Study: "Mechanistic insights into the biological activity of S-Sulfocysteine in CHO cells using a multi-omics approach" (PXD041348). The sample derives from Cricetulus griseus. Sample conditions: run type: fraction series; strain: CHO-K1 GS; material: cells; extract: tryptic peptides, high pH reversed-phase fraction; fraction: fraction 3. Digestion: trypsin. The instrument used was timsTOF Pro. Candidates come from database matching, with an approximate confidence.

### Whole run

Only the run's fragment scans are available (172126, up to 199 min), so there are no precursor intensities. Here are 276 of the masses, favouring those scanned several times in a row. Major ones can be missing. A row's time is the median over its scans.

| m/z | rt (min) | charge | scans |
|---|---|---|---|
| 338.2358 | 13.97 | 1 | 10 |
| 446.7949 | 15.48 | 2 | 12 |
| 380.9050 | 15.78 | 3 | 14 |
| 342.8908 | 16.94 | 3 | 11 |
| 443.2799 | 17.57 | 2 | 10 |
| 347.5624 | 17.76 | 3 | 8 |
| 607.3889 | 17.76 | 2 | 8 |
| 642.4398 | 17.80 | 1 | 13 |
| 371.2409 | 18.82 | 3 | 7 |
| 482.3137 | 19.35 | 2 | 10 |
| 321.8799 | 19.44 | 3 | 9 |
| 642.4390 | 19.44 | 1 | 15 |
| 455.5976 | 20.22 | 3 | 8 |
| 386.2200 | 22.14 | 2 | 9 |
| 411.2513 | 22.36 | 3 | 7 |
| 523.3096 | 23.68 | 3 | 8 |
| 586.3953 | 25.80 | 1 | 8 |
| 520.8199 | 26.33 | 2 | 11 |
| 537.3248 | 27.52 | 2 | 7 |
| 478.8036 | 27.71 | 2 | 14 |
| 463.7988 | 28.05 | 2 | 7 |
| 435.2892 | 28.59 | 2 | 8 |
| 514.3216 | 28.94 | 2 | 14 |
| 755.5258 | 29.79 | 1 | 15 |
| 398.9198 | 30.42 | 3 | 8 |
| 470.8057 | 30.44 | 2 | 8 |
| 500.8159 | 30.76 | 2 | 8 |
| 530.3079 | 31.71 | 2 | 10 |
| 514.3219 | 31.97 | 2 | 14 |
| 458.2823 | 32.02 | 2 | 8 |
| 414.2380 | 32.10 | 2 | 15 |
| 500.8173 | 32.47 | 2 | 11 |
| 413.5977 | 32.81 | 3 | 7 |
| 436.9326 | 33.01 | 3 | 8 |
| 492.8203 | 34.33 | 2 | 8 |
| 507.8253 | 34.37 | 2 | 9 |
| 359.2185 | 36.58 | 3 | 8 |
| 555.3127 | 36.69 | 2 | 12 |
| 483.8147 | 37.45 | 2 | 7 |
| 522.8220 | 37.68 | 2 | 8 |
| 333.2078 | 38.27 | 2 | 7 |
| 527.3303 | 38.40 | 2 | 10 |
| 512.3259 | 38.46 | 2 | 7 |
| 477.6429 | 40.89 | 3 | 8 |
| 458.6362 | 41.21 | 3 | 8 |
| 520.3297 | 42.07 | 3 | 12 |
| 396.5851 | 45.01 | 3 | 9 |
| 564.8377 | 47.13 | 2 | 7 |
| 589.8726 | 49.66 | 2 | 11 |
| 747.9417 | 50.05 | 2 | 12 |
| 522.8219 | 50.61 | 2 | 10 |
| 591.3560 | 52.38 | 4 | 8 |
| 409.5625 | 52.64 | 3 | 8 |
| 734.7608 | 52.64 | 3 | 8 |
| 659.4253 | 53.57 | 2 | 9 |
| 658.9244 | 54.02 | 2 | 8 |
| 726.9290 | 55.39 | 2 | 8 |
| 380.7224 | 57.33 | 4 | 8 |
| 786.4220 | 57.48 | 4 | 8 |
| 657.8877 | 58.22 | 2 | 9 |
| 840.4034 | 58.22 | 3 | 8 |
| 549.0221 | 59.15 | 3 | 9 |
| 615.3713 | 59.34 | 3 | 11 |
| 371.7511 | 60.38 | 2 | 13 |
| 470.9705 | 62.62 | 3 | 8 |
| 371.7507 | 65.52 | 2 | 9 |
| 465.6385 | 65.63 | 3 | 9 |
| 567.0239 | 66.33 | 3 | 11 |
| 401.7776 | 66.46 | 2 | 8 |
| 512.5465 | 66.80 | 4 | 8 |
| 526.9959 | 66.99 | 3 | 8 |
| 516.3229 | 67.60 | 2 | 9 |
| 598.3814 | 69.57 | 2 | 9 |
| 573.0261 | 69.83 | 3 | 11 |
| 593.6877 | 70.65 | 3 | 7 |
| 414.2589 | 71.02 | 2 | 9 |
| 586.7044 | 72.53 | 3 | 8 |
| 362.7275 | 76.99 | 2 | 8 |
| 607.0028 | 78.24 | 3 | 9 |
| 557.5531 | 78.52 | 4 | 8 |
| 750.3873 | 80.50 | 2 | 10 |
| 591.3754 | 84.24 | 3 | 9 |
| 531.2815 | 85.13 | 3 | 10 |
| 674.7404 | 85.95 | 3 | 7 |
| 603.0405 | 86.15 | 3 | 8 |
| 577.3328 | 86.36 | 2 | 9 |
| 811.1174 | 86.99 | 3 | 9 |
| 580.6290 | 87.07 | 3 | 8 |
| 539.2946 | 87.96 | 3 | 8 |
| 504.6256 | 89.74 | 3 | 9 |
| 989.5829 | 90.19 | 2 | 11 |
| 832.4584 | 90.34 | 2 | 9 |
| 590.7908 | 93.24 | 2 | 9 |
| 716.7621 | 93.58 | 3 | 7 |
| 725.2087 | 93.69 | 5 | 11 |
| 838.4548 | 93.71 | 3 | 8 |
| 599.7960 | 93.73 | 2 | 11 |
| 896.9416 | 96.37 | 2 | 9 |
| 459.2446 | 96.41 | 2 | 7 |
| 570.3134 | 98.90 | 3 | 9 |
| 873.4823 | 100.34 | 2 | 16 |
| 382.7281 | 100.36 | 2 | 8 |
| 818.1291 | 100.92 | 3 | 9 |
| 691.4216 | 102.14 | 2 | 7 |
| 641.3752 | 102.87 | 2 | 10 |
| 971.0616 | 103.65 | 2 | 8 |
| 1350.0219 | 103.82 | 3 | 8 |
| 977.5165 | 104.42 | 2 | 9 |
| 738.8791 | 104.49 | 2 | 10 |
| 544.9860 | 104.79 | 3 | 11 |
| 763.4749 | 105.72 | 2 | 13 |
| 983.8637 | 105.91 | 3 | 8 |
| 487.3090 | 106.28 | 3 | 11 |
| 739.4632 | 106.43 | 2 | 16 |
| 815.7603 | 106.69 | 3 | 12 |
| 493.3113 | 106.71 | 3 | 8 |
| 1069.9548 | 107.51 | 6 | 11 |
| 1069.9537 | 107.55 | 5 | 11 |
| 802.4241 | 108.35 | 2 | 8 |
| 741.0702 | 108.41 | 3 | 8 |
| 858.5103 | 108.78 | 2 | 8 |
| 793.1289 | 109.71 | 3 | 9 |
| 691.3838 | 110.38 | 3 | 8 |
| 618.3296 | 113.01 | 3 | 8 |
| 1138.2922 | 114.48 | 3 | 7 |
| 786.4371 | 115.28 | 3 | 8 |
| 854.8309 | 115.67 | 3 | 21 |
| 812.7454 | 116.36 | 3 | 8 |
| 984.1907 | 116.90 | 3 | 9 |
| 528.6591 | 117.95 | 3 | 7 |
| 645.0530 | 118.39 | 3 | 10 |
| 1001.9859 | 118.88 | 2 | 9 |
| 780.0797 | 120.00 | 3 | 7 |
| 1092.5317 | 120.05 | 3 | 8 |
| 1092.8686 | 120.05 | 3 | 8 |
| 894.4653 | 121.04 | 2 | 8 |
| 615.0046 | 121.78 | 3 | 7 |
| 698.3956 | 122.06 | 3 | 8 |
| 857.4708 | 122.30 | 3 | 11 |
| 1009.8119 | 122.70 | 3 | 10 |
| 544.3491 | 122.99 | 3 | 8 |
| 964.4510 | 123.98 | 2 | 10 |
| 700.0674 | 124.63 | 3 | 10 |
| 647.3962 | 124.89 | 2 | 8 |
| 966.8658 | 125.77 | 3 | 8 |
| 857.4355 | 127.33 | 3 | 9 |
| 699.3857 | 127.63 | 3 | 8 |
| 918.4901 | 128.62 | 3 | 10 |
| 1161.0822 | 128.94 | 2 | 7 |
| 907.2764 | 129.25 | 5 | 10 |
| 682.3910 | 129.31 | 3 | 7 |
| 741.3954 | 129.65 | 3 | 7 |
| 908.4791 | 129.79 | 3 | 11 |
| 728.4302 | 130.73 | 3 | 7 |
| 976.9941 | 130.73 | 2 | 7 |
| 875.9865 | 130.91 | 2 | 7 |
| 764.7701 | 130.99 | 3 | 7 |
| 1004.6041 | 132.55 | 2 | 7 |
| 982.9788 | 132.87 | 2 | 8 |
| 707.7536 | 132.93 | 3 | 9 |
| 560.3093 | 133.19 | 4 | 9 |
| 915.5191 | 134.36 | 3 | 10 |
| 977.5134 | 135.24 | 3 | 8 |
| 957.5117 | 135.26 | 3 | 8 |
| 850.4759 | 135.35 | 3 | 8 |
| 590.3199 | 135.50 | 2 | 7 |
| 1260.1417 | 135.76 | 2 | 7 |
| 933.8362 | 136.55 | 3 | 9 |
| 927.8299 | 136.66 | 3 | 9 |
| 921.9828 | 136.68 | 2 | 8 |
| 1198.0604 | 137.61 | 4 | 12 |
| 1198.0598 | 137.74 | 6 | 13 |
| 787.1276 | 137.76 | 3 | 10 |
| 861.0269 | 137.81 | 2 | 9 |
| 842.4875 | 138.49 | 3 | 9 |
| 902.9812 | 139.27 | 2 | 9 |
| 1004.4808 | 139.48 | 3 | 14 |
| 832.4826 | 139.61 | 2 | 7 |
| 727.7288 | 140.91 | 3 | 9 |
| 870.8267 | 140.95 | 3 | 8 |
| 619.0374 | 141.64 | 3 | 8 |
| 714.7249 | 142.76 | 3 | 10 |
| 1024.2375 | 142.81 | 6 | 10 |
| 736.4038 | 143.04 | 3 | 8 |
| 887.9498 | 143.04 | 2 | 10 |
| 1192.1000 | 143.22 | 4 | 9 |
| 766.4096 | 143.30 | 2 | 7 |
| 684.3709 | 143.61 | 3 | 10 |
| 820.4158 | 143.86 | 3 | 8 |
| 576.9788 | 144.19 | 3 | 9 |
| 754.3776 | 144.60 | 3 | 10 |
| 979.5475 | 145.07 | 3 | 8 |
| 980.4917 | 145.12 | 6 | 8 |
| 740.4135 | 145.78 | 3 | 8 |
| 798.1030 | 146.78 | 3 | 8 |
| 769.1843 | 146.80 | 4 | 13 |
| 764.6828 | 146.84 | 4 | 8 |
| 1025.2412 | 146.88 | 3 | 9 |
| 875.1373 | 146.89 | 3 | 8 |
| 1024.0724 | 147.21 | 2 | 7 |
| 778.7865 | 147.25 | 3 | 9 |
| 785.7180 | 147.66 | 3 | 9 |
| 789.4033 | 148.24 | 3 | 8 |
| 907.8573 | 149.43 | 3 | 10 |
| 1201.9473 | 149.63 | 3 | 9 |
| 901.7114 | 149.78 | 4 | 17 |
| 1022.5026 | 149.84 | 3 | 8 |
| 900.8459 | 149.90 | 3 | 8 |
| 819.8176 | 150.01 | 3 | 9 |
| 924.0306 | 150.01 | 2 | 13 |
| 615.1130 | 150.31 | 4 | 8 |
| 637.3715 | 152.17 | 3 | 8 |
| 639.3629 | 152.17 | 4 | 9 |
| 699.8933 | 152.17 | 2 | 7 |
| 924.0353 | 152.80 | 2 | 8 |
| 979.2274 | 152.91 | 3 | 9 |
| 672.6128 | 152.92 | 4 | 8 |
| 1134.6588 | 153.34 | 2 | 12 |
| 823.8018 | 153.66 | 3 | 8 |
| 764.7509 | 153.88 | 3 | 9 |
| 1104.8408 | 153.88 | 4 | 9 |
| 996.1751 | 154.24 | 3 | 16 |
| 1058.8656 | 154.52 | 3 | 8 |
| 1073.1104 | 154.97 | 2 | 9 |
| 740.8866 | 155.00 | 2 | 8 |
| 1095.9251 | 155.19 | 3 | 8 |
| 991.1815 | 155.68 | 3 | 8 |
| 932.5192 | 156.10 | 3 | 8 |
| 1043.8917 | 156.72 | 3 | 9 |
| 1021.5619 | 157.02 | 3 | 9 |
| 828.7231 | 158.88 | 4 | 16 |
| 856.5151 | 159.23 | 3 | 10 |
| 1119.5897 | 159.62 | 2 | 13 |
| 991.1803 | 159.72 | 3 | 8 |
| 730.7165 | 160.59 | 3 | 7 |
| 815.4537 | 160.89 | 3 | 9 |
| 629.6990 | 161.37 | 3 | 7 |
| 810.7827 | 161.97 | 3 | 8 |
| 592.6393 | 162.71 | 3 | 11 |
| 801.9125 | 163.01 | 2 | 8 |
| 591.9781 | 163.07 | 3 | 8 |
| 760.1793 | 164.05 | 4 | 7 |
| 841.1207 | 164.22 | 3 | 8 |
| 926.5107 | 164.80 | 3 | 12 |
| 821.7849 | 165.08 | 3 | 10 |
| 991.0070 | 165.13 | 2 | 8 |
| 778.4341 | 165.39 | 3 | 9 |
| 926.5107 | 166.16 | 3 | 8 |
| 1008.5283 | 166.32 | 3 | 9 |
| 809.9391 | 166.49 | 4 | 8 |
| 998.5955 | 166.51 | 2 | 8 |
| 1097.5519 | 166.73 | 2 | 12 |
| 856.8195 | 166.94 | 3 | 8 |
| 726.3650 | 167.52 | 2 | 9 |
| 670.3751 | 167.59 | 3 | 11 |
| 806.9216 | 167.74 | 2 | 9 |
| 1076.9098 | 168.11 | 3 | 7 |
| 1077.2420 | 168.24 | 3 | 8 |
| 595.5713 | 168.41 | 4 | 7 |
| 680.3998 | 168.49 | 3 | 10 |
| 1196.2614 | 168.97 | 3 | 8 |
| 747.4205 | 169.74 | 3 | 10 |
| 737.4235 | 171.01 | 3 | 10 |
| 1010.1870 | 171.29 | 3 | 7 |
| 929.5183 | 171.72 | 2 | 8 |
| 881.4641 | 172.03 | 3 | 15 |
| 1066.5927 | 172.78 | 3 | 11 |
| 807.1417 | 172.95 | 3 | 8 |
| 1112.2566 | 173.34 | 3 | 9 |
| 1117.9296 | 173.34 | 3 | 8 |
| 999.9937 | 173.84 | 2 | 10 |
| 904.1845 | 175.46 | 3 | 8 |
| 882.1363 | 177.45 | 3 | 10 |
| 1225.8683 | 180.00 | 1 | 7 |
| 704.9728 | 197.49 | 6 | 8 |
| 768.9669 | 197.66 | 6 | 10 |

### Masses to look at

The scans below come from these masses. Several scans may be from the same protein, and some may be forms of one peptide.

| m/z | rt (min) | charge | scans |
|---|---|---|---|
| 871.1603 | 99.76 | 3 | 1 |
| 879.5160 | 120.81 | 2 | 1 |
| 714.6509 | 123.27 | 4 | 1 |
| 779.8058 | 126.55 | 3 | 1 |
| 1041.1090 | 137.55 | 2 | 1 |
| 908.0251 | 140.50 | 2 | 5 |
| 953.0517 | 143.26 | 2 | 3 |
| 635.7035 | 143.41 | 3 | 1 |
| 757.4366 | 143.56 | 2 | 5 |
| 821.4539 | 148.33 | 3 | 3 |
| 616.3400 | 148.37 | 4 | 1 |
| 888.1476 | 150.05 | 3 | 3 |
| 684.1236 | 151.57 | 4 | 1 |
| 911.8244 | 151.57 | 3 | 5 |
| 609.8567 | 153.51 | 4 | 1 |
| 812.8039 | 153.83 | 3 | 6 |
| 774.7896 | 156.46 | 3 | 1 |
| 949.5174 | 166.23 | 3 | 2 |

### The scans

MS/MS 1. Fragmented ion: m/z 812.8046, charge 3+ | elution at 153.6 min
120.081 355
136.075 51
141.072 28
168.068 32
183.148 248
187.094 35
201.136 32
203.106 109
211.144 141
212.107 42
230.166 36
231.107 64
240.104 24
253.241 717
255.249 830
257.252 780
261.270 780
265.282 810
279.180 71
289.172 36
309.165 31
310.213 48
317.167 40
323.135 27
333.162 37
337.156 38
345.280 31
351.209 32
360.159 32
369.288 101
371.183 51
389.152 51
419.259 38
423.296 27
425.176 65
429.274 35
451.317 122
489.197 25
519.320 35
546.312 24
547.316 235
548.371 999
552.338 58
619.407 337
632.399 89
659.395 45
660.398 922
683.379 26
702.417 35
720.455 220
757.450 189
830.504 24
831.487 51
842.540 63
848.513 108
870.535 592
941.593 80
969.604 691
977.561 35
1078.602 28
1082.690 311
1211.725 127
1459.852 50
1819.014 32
Identified fragments:
y1+ +K[+304.2071]	451.317
y2+ +P	548.371
y3+ +A	619.407
y4+ +T	720.455
y5+ +Q	848.513
y6+ +E	977.561
y7+ +T	1078.602
b1+ +[+304.2071]-N	419.259
b2+ +Q	547.316
b3+ +L	660.398
b4+ +P	757.450
b5+ +L	870.535
b6+ +V	969.604
b7+ +I	1082.690
b8+ +E	1211.725
b10+ +FT	1459.852
y5-H2O+	830.504
y5-NH3+	831.487
a2+	519.320
a3+	632.399
a5+	842.540
int. LP-CO	183.148
int. LP	211.144
int. PLV	310.213
int. LPLV	423.296
int. PLVIE	552.338
immonium F	120.081
ID: [+304.2071]-NQLPLVIEFTEQTAPK[+304.2071] (very high, 99%)

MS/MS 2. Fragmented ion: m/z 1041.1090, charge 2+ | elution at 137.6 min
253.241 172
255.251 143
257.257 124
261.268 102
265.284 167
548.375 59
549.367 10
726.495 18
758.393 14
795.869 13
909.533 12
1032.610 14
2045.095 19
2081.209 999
Identified fragments:
y2+ +PK[+304.2071]	548.375
prec-NH3++	1032.610
prec+	2081.209
ID: [+304.2071]-PLVIEFTEQTAPK[+304.2071] (low, 60%) / none of these (low, 40%)

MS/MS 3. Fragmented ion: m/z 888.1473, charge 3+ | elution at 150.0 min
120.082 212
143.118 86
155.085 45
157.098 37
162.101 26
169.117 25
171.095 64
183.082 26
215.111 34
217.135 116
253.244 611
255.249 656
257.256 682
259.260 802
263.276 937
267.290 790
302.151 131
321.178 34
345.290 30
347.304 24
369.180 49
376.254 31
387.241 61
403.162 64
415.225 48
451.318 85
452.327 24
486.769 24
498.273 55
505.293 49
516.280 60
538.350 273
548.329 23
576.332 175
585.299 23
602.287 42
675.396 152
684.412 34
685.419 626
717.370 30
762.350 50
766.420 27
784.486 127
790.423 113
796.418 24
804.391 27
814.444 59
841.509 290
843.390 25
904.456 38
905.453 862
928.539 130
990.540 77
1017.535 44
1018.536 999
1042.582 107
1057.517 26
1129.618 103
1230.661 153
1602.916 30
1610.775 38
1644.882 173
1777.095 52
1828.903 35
Identified fragments:
y1+ +K[+304.2071]	451.318
y2+ +S	538.350
y3+ +F	685.419
y4+ +V	784.486
y5+ +G	841.509
y6+ +S	928.539
y7+ +N	1042.582
y8+ +S	1129.618
y9+ +T	1230.661
y13+	1644.882
b1+ +[+304.2071]-A	376.254
b2+ +E	505.293
b3+ +A	576.332
b4+ +V	675.396
b5+ +D	790.423
b6+ +D	905.453
b7+ +I	1018.536
a3+	548.329
a7+	990.540
int. GV	157.098
int. PFG	302.151
int. PFGIT	516.280
immonium F	120.082
ID: [+304.2071]-AEAVDDIPFGITSNSGVFSK[+304.2071] (very high, 99%)

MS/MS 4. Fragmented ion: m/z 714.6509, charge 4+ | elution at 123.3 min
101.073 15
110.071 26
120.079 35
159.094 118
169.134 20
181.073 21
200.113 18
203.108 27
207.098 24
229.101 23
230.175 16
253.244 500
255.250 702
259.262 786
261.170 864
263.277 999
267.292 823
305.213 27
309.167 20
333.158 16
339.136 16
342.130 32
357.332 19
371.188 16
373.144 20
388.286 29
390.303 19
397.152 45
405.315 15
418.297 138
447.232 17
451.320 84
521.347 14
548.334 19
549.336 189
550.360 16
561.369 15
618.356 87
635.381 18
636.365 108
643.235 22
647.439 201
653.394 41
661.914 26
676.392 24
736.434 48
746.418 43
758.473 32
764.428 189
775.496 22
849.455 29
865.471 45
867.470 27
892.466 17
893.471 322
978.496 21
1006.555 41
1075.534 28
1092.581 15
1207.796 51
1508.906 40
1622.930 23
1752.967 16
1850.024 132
Identified fragments:
y1+ +K[+304.2071]	451.320
y3+ +PV	647.439
y4+ +Q	775.496
y5+ +K[+304.2071]	1207.796
y6++ +D	661.914
y7+ +W	1508.906
y9+ +ED	1752.967
y10+ +P	1850.024
b1+ +[+304.2071]-L	418.297
b2+ +M	549.336
b3+ +S	636.365
b4+ +Q	764.428
b5+ +E	893.471
b6+ +L	1006.555
y4-NH3+	758.473
y6-NH3++	653.394
b3-H2O+	618.356
b4-H2O+	746.418
a1+	390.303
a2+	521.347
a4+	736.434
a5+	865.471
int. PED	342.130
int. PEDWD	643.235
int. DK[+304.2071]Q	676.392
int. PEDWDK[+304.2071]	1075.534
immonium W	159.094
tag ion	305.213
ID: [+304.2071]-LMSQELPEDWDK[+304.2071]QPVK[+304.2071] (very high, 99%)

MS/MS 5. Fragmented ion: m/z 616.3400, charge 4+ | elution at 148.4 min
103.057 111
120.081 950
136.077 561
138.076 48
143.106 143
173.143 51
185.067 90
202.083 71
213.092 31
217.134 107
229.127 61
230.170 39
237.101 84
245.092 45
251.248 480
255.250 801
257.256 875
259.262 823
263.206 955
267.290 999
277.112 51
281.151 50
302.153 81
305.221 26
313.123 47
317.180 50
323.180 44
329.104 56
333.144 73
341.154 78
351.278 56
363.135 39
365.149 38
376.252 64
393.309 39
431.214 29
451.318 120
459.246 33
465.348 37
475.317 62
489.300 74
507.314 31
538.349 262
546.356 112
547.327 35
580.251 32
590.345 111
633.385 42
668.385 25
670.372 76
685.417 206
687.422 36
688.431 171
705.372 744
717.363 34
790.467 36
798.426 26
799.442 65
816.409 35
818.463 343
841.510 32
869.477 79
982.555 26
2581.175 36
Against scan 3, this peptide measures about 200.09 Da lighter. Recurring here: that scan's b1+, y1+, y2+, y3+ and y5+. Moved by the same mass: that scan's b4+ to 475.317 (b2+ here), b5+ to 590.345 (b3+ here), b6+ to 705.372 (b4+ here), b7+ to 818.463 (b5+ here).
Identified fragments:
y1+ +K[+304.2071]	451.318
y2+ +S	538.349
y3+ +F	685.417
y5+ +GV	841.510
b1+ +[+304.2071]-A	376.252
b2+ +V	475.317
b3+ +D	590.345
b4+ +D	705.372
b5+ +I	818.463
y3-NH3+	668.385
immonium F	120.081
ID: [+304.2071]-AVDDIPFGITSNSGVFSK[+304.2071] (very high, 99%)

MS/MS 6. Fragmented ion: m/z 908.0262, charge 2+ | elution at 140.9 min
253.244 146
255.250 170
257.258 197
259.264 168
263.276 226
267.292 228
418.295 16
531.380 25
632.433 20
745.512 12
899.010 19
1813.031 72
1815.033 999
Identified fragments:
b1+ +[+304.2071]-L	418.295
b2+ +I	531.380
b3+ +T	632.433
b4+ +L	745.512
prec-H2O++	899.010
prec+	1815.033
ID: [+304.2071]-LITLEEEMTK[+304.2071] (high, 90%)

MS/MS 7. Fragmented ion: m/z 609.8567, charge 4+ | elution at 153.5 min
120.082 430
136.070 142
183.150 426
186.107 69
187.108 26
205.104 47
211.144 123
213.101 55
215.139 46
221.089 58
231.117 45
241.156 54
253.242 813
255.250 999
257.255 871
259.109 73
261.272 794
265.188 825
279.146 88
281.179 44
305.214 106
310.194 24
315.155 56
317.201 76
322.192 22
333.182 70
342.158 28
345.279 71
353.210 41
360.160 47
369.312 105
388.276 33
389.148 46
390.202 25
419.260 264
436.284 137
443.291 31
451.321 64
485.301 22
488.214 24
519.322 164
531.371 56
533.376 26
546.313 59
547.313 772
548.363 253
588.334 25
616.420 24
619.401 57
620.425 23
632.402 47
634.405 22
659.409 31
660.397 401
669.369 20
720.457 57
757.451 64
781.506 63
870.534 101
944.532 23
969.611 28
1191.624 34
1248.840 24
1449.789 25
Same neutral mass as scan 1, at another charge and at about the same time. Recurring here: scan 1's b3+, b4+, b5+, b6+, y1+, y2+, y3+ and y4+.
Identified fragments:
y1+ +K[+304.2071]	451.321
y2+ +P	548.363
y3+ +A	619.401
y4+ +T	720.457
b1+ +[+304.2071]-N	419.260
b2+ +Q	547.313
b3+ +L	660.397
b4+ +P	757.451
b5+ +L	870.534
b6+ +V	969.611
y10-H2O+	1449.789
a2+	519.322
a3+	632.402
int. IEF	390.202
immonium F	120.082
tag ion	305.214
ID: [+304.2071]-NQLPLVIEFTEQTAPK[+304.2071] (very high, 99%)

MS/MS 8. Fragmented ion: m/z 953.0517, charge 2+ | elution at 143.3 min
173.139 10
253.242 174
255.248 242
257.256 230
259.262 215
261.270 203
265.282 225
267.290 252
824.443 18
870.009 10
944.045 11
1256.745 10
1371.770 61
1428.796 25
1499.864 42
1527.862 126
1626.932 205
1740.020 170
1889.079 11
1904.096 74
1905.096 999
Identified fragments:
b4+	824.443
b5+ +K[+304.2071]	1256.745
b6+ +D	1371.770
b7+ +G	1428.796
b8+ +V	1527.862
b9+ +V	1626.932
b10+ +L	1740.020
a8+	1499.864
prec-H2O++	944.045
prec+	1905.096
ID: [+304.2071]-YQLDK[+304.2071]DGVVLF (very high, 99%)

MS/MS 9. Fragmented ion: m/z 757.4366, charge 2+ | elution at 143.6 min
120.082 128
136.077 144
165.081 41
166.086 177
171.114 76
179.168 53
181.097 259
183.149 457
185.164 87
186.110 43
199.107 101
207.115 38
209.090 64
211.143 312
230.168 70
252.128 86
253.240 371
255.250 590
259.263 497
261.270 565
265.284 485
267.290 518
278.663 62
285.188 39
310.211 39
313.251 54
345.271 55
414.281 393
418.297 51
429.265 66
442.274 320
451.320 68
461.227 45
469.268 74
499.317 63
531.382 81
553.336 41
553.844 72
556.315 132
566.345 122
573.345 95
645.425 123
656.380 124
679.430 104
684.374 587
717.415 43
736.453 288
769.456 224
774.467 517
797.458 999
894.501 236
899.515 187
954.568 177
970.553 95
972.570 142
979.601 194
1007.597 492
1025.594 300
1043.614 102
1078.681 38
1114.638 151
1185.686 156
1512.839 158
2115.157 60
Identified fragments:
y1+ +F	166.086
y6+	717.415
b1+ +[+304.2071]-H	442.274
b2+ +N	556.315
b3+ +Q	684.374
b4+ +L	797.458
b5+ +P	894.501
b6+ +L	1007.597
b7++ +V	553.844
a1+	414.281
a3+	656.380
a6+	979.601
int. PLV	310.211
immonium F	120.082
ID: [+304.2071]-HNQLPLVIEF (very high, 99%)

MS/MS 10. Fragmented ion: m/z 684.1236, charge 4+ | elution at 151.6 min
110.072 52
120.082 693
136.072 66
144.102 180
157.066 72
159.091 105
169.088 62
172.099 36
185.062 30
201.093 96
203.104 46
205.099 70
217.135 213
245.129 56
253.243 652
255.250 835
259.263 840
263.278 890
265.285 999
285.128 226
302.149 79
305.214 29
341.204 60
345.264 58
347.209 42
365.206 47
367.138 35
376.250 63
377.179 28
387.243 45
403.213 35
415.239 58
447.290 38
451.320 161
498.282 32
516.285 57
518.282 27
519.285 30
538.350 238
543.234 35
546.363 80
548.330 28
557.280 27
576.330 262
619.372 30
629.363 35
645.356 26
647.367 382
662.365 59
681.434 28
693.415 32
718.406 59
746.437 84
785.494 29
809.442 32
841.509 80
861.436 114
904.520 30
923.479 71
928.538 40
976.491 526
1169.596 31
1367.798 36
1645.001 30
Against scan 3, the neutral mass is about 71.05 Da heavier. Shared peaks include that scan's b1+, y1+, y2+, y5+ and y6+. Moved by the same mass: scan 3's b2+ to 576.330 (b3+ here), b3+ to 647.367 (b4+ here), b4+ to 746.437 (b5+ here), b6+ to 976.491 (b7+ here).
Identified fragments:
y1+ +K[+304.2071]	451.320
y2+ +S	538.350
y5+ +GVF	841.509
y6+ +S	928.538
b1+ +[+304.2071]-A	376.250
b2+ +A	447.290
b3+ +E	576.330
b4+ +A	647.367
b5+ +V	746.437
b7+ +DD	976.491
b4-H2O+	629.363
a3+	548.330
a4+	619.372
int. PFG	302.149
immonium F	120.082
tag ion	305.214
ID: [+304.2071]-AAEAVDDIPFGITSNSGVFSK[+304.2071] (very high, 99%)

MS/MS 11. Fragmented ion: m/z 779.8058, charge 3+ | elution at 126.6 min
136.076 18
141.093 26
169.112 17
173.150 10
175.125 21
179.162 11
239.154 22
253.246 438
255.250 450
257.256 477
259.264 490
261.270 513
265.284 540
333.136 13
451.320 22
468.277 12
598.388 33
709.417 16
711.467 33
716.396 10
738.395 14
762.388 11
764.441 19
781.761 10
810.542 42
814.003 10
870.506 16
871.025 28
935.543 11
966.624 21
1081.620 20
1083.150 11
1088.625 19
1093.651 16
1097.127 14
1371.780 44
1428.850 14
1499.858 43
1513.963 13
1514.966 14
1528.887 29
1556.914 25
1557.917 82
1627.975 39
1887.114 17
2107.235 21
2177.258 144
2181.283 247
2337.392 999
Identified fragments:
y1+ +K[+304.2071]	451.320
y2+ +F	598.388
y3+ +L	711.467
y4+ +V	810.542
y6+ +GV	966.624
y8+ +K[+304.2071]D	1513.963
b1+ +[+304.2071]-Y	468.277
b3+ +QL	709.417
b6+ +DK[+304.2071]D	1371.780
b8++ +GV	764.441
b10++ +VL	870.506
b11+ +F	1887.114
b11-NH3++	935.543
prec+	2337.392
immonium Y	136.076
y8+ 13C	1514.966
ID: [+304.2071]-YQLDK[+304.2071]DGVVLFK[+304.2071] (high, 90%)

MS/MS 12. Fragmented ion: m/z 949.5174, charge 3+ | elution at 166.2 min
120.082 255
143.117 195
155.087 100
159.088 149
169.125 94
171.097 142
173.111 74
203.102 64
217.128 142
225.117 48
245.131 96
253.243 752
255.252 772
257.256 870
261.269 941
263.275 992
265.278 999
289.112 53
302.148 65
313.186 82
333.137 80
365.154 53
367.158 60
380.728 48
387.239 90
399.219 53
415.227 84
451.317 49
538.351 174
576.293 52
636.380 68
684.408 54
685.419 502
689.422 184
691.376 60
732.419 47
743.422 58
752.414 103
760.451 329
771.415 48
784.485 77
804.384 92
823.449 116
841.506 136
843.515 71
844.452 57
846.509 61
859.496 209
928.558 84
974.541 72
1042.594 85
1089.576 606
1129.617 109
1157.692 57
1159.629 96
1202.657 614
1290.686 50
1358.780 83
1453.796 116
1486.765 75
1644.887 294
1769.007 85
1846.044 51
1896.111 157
Relative to scan 10, this peptide measures about 113.07 Da heavier. The peaks in common include scan 10's y1+, y2+, y5+ and y6+. Shifted by that mass: scan 10's b7+ to 1089.576 (b8+ here).
Identified fragments:
y1+ +K[+304.2071]	451.317
y2+ +S	538.351
y3+ +F	685.419
y4+ +V	784.485
y5+ +G	841.506
y6+ +S	928.558
y7+ +N	1042.594
y8+ +S	1129.617
y13+	1644.887
b4+	689.422
b5+ +A	760.451
b7+ +VD	974.541
b8+ +D	1089.576
b9+ +I	1202.657
int. SNS	289.112
int. PFG	302.148
immonium F	120.082
ID: [+304.2071]-LAAEAVDDIPFGITSNSGVFSK[+304.2071] (very high, 99%)

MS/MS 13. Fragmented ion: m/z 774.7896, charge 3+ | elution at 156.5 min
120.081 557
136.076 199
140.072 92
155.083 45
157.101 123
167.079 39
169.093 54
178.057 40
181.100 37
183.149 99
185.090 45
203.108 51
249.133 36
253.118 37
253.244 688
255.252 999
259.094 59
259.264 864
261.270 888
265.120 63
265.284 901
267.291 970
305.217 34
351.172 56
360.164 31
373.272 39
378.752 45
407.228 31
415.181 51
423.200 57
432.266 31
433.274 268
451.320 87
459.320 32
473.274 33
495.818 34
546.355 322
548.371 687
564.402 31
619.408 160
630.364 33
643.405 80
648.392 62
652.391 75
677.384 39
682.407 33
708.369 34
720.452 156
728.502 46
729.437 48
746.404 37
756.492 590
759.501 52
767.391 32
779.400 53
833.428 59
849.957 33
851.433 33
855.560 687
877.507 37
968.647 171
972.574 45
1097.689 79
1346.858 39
Against scan 1, the neutral mass is about 114.05 Da lighter. The peaks in common include scan 1's y1+, y2+, y3+ and y4+. Shifted by that mass: scan 1's b2+ to 433.274 (b1+ here), b3+ to 546.355 (b2+ here), b4+ to 643.405 (b3+ here), b5+ to 756.492 (b4+ here), b6+ to 855.560 (b5+ here).
Identified fragments:
y1+ +K[+304.2071]	451.320
y2+ +P	548.371
y3+ +A	619.408
y4+ +T	720.452
b1+ +[+304.2071]-Q	433.274
b2+ +L	546.355
b3+ +P	643.405
b4+ +L	756.492
b5+ +V	855.560
b6+ +I	968.647
b7+ +E	1097.689
a4+	728.502
immonium F	120.081
ID: [+304.2071]-QLPLVIEFTEQTAPK[+304.2071] (very high, 99%)

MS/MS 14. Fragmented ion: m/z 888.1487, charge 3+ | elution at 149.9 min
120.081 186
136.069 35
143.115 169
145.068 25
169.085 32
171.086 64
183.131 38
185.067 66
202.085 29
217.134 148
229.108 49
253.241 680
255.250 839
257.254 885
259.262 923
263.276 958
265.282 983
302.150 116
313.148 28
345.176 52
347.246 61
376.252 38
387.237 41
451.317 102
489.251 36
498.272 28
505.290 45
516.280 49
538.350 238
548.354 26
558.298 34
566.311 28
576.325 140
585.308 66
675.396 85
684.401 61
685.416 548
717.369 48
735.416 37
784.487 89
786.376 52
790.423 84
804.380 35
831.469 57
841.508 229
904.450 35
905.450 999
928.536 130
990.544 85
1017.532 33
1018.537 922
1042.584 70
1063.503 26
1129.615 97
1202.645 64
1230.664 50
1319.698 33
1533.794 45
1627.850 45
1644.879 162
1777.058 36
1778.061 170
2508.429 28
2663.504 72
The same precursor as scan 3 and at about the same time. The peaks in common include that scan's y3+, y4+, y5+, y6+, y7+, y8+, y9+ and y13+.
Identified fragments:
y1+ +K[+304.2071]	451.317
y2+ +S	538.350
y3+ +F	685.416
y4+ +V	784.487
y5+ +G	841.508
y6+ +S	928.536
y7+ +N	1042.584
y8+ +S	1129.615
y9+ +T	1230.664
y13+	1644.879
b1+ +[+304.2071]-A	376.252
b2+ +E	505.290
b3+ +A	576.325
b4+ +V	675.396
b5+ +D	790.423
b6+ +D	905.450
b7+ +I	1018.537
b10+ +PFG	1319.698
b12+ +IT	1533.794
y13-NH3+	1627.850
a7+	990.544
int. PFG	302.150
int. PFGIT	516.280
immonium F	120.081
ID: [+304.2071]-AEAVDDIPFGITSNSGVFSK[+304.2071] (very high, 99%)

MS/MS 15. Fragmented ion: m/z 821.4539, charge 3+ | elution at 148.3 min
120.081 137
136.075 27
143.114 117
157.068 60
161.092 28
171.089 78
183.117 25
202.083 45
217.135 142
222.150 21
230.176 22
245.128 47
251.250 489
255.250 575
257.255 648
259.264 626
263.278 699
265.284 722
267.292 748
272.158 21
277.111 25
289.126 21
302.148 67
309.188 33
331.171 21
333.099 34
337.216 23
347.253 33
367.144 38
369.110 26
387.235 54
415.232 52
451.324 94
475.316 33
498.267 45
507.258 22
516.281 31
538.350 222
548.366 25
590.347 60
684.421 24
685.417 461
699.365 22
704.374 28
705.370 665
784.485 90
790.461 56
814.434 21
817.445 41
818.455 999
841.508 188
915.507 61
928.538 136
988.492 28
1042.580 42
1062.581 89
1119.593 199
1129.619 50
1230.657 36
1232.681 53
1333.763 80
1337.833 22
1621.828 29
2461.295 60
Same neutral mass as scan 5, in a different charge state and at about the same time. Recurring here: scan 5's b2+, b3+, b4+, b5+, y2+, y3+ and y5+.
Identified fragments:
y2+ +SK[+304.2071]	538.350
y3+ +F	685.417
y4+ +V	784.485
y5+ +G	841.508
y6+ +S	928.538
y7+ +N	1042.580
y8+ +S	1129.619
y9+ +T	1230.657
b2+ +[+304.2071]-AV	475.316
b3+ +D	590.347
b4+ +D	705.370
b5+ +I	818.455
b6+ +P	915.507
b7+ +F	1062.581
b8+ +G	1119.593
b9+ +I	1232.681
b13+	1621.828
y13-NH3++	814.434
a5+	790.461
int. GIT	272.158
int. PFG	302.148
int. IPFG	415.232
int. PFGIT	516.281
immonium F	120.081
ID: [+304.2071]-AVDDIPFGITSNSGVFSK[+304.2071] (very high, 99%)

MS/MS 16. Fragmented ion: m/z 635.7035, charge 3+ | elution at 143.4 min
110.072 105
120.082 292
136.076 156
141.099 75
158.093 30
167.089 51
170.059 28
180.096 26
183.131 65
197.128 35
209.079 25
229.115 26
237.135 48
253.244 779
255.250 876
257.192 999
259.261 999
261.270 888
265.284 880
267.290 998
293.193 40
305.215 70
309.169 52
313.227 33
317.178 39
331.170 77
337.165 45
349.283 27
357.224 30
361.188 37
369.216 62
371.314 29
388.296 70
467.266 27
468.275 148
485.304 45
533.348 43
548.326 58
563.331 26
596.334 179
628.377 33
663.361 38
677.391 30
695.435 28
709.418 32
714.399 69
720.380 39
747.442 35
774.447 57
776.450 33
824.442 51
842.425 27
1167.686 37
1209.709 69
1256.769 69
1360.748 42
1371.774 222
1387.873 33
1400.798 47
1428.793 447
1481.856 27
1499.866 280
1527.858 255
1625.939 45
Same neutral mass as scan 8, in a different charge state and at about the same time. Recurring here: that scan's b4+, b6+, b7+ and b8+.
Identified fragments:
b1+ +[+304.2071]-Y	468.275
b2+ +Q	596.334
b3+ +L	709.418
b4+ +D	824.442
b6+ +K[+304.2071]D	1371.774
b7+ +G	1428.793
b8+ +V	1527.858
b6-H2O++	677.391
a7+	1400.798
a8+	1499.866
immonium F	120.082
immonium Y	136.076
tag ion	305.215
ID: [+304.2071]-YQLDK[+304.2071]DGVVLF (very high, 99%)

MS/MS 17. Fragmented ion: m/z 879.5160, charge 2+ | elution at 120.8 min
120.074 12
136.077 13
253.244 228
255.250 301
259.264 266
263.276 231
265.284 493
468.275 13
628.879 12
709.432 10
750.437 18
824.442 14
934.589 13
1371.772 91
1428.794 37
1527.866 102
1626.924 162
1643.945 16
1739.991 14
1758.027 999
Relative to scan 16, the neutral mass is about 147.07 Da lighter. Recurring here: scan 16's b1+, b3+, b4+, b6+, b7+ and b8+.
Identified fragments:
y6+	934.589
b1+ +[+304.2071]-Y	468.275
b3+ +QL	709.432
b4+ +D	824.442
b5++ +K[+304.2071]	628.879
b6+ +D	1371.772
b7+ +G	1428.794
b8+ +V	1527.866
b9+ +V	1626.924
prec+	1758.027
immonium Y	136.077
ID: [+304.2071]-YQLDK[+304.2071]DGVVL (very high, 99%)

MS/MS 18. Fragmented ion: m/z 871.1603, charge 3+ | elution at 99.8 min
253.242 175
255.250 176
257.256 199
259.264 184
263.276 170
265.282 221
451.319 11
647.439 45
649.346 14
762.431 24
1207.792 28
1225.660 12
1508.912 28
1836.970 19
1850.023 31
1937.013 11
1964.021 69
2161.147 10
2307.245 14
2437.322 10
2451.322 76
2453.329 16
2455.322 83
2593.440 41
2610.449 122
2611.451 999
Compared with scan 4, this peptide measures about 244.12 Da lighter. Recurring here: that scan's y1+, y3+, y5+, y7+ and y10+. Moved by the same mass: scan 4's b5+ to 649.346 (b3+ here), b6+ to 762.431 (b4+ here).
Identified fragments:
y1+ +K[+304.2071]	451.319
y3+ +PV	647.439
y5+ +K[+304.2071]Q	1207.792
y7+ +WD	1508.912
y10+ +PED	1850.023
b3+ +[+304.2071]-SQE	649.346
b4+ +L	762.431
b10+	1836.970
b13+ +QPV	2161.147
prec+	2611.451
ID: [+304.2071]-SQELPEDWDK[+304.2071]QPVK[+304.2071] (high, 90%)

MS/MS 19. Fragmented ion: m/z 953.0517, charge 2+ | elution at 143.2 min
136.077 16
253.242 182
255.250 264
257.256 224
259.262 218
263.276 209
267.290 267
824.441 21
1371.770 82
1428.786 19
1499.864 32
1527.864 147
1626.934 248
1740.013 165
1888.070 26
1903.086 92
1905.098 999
The same precursor as scan 8 and at about the same time. Shared peaks include that scan's b4+, b6+, b7+, b8+, b9+ and b10+.
Identified fragments:
b4+	824.441
b6+ +K[+304.2071]D	1371.770
b7+ +G	1428.786
b8+ +V	1527.864
b9+ +V	1626.934
b10+ +L	1740.013
a8+	1499.864
prec+	1905.098
immonium Y	136.077
ID: [+304.2071]-YQLDK[+304.2071]DGVVLF (very high, 99%)

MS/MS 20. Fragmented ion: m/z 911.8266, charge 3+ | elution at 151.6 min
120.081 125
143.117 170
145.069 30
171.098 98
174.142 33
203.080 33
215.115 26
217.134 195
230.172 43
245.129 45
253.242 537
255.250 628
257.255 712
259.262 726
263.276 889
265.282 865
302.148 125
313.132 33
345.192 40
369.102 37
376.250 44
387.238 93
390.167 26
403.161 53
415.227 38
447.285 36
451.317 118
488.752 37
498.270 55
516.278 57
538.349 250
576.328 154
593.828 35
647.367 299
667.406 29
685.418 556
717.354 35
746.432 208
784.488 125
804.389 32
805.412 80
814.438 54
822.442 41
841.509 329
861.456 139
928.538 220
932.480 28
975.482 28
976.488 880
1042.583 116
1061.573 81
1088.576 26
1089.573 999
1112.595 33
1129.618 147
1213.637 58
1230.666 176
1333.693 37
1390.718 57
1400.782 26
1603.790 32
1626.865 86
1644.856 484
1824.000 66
Same neutral mass as scan 10, in a different charge state and at about the same time. Shared peaks include that scan's b3+, b4+, b5+, b7+, y1+, y2+, y5+ and y6+.
Identified fragments:
y1+ +K[+304.2071]	451.317
y2+ +S	538.349
y3+ +F	685.418
y4+ +V	784.488
y5+ +G	841.509
y6+ +S	928.538
y7+ +N	1042.583
y8+ +S	1129.618
y9+ +T	1230.666
y11+ +GI	1400.782
b1+ +[+304.2071]-A	376.250
b2+ +A	447.285
b3+ +E	576.328
b4+ +A	647.367
b5+ +V	746.432
b6+ +D	861.456
b7+ +D	976.488
b8+ +I	1089.573
b10+ +PF	1333.693
b11+ +G	1390.718
y3-H2O+	667.406
y8-NH3+	1112.595
y9-NH3+	1213.637
y13-H2O+	1626.865
y13-NH3++	814.438
a8+	1061.573
int. PF-CO	217.134
int. PF	245.129
int. PFG	302.148
int. PFGIT	516.278
immonium F	120.081
ID: [+304.2071]-AAEAVDDIPFGITSNSGVFSK[+304.2071] (very high, 99%)

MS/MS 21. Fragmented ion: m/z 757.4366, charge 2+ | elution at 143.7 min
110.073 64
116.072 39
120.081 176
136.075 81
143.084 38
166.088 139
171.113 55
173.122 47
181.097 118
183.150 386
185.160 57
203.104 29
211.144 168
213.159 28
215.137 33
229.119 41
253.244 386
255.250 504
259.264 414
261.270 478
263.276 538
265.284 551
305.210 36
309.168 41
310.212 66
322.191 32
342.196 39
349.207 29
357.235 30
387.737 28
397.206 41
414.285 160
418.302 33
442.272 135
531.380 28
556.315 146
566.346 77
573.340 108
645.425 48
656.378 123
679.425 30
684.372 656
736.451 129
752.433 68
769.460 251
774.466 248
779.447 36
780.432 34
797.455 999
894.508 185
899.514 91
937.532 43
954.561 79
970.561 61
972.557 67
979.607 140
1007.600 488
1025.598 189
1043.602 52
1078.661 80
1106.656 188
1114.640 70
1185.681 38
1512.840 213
The same precursor as scan 9 and at about the same time. The peaks in common include scan 9's b1+, b2+, b3+, b4+, b5+, b6+ and y1+.
Identified fragments:
y1+ +F	166.088
b1+ +[+304.2071]-H	442.272
b2+ +N	556.315
b3+ +Q	684.372
b4+ +L	797.455
b5+ +P	894.508
b6+ +L	1007.600
b7+ +V	1106.656
b4-H2O+	779.447
b4-NH3+	780.432
a3+	656.378
a4+	769.460
a7+	1078.661
int. PLV	310.212
immonium H	110.073
immonium F	120.081
ID: [+304.2071]-HNQLPLVIEF (very high, 99%)

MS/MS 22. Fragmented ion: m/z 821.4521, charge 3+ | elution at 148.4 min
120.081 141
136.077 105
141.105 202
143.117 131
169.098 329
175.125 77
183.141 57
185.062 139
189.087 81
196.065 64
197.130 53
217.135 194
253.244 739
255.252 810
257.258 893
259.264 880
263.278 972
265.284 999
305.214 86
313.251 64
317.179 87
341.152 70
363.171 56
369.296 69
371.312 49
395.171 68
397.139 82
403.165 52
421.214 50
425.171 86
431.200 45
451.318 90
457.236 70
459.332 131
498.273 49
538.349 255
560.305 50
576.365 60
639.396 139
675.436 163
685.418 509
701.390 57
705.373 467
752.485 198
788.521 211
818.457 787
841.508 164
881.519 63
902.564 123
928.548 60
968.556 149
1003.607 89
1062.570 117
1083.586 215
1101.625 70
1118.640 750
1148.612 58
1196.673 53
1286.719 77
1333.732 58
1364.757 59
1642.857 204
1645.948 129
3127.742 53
The same neutral mass as scan 5, at another charge and at about the same time. Recurring here: that scan's b4+, b5+, y1+, y2+, y3+ and y5+.
Identified fragments:
y1+ +K[+304.2071]	451.318
y2+ +S	538.349
y3+ +F	685.418
y5+ +GV	841.508
y6+ +S	928.548
b4+	705.373
b5+ +I	818.457
b7+ +PF	1062.570
b10+ +GIT	1333.732
immonium F	120.081
tag ion	305.214
ID: [+304.2071]-AVDDIPFGITSNSGVFSK[+304.2071] (very high, 99%)

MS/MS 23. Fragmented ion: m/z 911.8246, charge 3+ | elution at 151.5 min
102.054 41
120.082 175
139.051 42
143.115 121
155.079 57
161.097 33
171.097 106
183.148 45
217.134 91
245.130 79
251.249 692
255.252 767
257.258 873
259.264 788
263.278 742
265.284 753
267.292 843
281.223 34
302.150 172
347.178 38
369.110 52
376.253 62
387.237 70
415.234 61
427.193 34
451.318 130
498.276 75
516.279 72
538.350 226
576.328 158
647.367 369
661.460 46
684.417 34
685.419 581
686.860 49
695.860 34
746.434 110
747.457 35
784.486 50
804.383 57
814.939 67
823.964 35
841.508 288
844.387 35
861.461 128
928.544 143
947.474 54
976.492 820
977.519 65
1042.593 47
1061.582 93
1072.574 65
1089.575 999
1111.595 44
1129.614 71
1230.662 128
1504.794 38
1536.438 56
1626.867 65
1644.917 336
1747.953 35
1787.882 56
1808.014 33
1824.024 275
The same precursor as scan 20 and at about the same time. The peaks in common include that scan's y1+, y2+, y3+, y4+, y5+, y6+, y8+ and y9+.
Identified fragments:
y1+ +K[+304.2071]	451.318
y2+ +S	538.350
y3+ +F	685.419
y4+ +V	784.486
y5+ +G	841.508
y6+ +S	928.544
y8+ +SN	1129.614
y9+ +T	1230.662
b1+ +[+304.2071]-A	376.253
b3+ +AE	576.328
b4+ +A	647.367
b5+ +V	746.434
b6+ +D	861.461
b7+ +D	976.492
b8+ +I	1089.575
y8-H2O+	1111.595
y13-H2O+	1626.867
a8+	1061.582
int. PFG	302.150
int. IPFG	415.234
int. PFGIT	516.279
immonium E	102.054
immonium F	120.082
ID: [+304.2071]-AAEAVDDIPFGITSNSGVFSK[+304.2071] (very high, 99%)

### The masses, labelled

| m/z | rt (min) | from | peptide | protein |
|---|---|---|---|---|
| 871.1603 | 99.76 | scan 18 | [+304.2071]-SQELPEDWDK[+304.2071]QPVK[+304.2071] | P4HB |
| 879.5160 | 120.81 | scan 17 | [+304.2071]-YQLDK[+304.2071]DGVVL | P4HB |
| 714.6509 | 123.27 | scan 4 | [+304.2071]-LMSQELPEDWDK[+304.2071]QPVK[+304.2071] | P4HB |
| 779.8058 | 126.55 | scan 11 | [+304.2071]-YQLDK[+304.2071]DGVVLFK[+304.2071] | P4HB |
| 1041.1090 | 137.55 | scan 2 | [+304.2071]-PLVIEFTEQTAPK[+304.2071] (uncertain) | P4HB, if the peptide is right |
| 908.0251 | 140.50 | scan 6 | [+304.2071]-LITLEEEMTK[+304.2071] | P4HB |
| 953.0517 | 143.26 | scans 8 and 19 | [+304.2071]-YQLDK[+304.2071]DGVVLF | P4HB |
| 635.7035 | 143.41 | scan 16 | [+304.2071]-YQLDK[+304.2071]DGVVLF | P4HB |
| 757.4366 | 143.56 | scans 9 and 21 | [+304.2071]-HNQLPLVIEF | P4HB |
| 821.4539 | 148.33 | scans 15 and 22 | [+304.2071]-AVDDIPFGITSNSGVFSK[+304.2071] | P4HB |
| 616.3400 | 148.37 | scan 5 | [+304.2071]-AVDDIPFGITSNSGVFSK[+304.2071] | P4HB |
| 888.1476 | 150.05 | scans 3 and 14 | [+304.2071]-AEAVDDIPFGITSNSGVFSK[+304.2071] | P4HB |
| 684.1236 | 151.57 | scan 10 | [+304.2071]-AAEAVDDIPFGITSNSGVFSK[+304.2071] | P4HB |
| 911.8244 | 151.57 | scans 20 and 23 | [+304.2071]-AAEAVDDIPFGITSNSGVFSK[+304.2071] | P4HB |
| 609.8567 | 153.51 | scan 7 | [+304.2071]-NQLPLVIEFTEQTAPK[+304.2071] | P4HB |
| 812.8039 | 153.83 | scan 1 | [+304.2071]-NQLPLVIEFTEQTAPK[+304.2071] | P4HB |
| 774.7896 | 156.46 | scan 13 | [+304.2071]-QLPLVIEFTEQTAPK[+304.2071] | P4HB |
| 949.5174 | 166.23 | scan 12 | [+304.2071]-LAAEAVDDIPFGITSNSGVFSK[+304.2071] | P4HB |

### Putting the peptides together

- Scans 1, 3, 4, 5, 6, 7, 8, 9, 10, 11, 12, 13, 14, 15, 16, 17, 18, 19, 20, 21, 22 and 23: 13 peptides of Protein disulfide-isomerase (P4HB, Q8R4U2). These scans cover residues 176-209, 233-249, 319-328 and 357-372 of its 509 residues. Scan 2 may belong here too.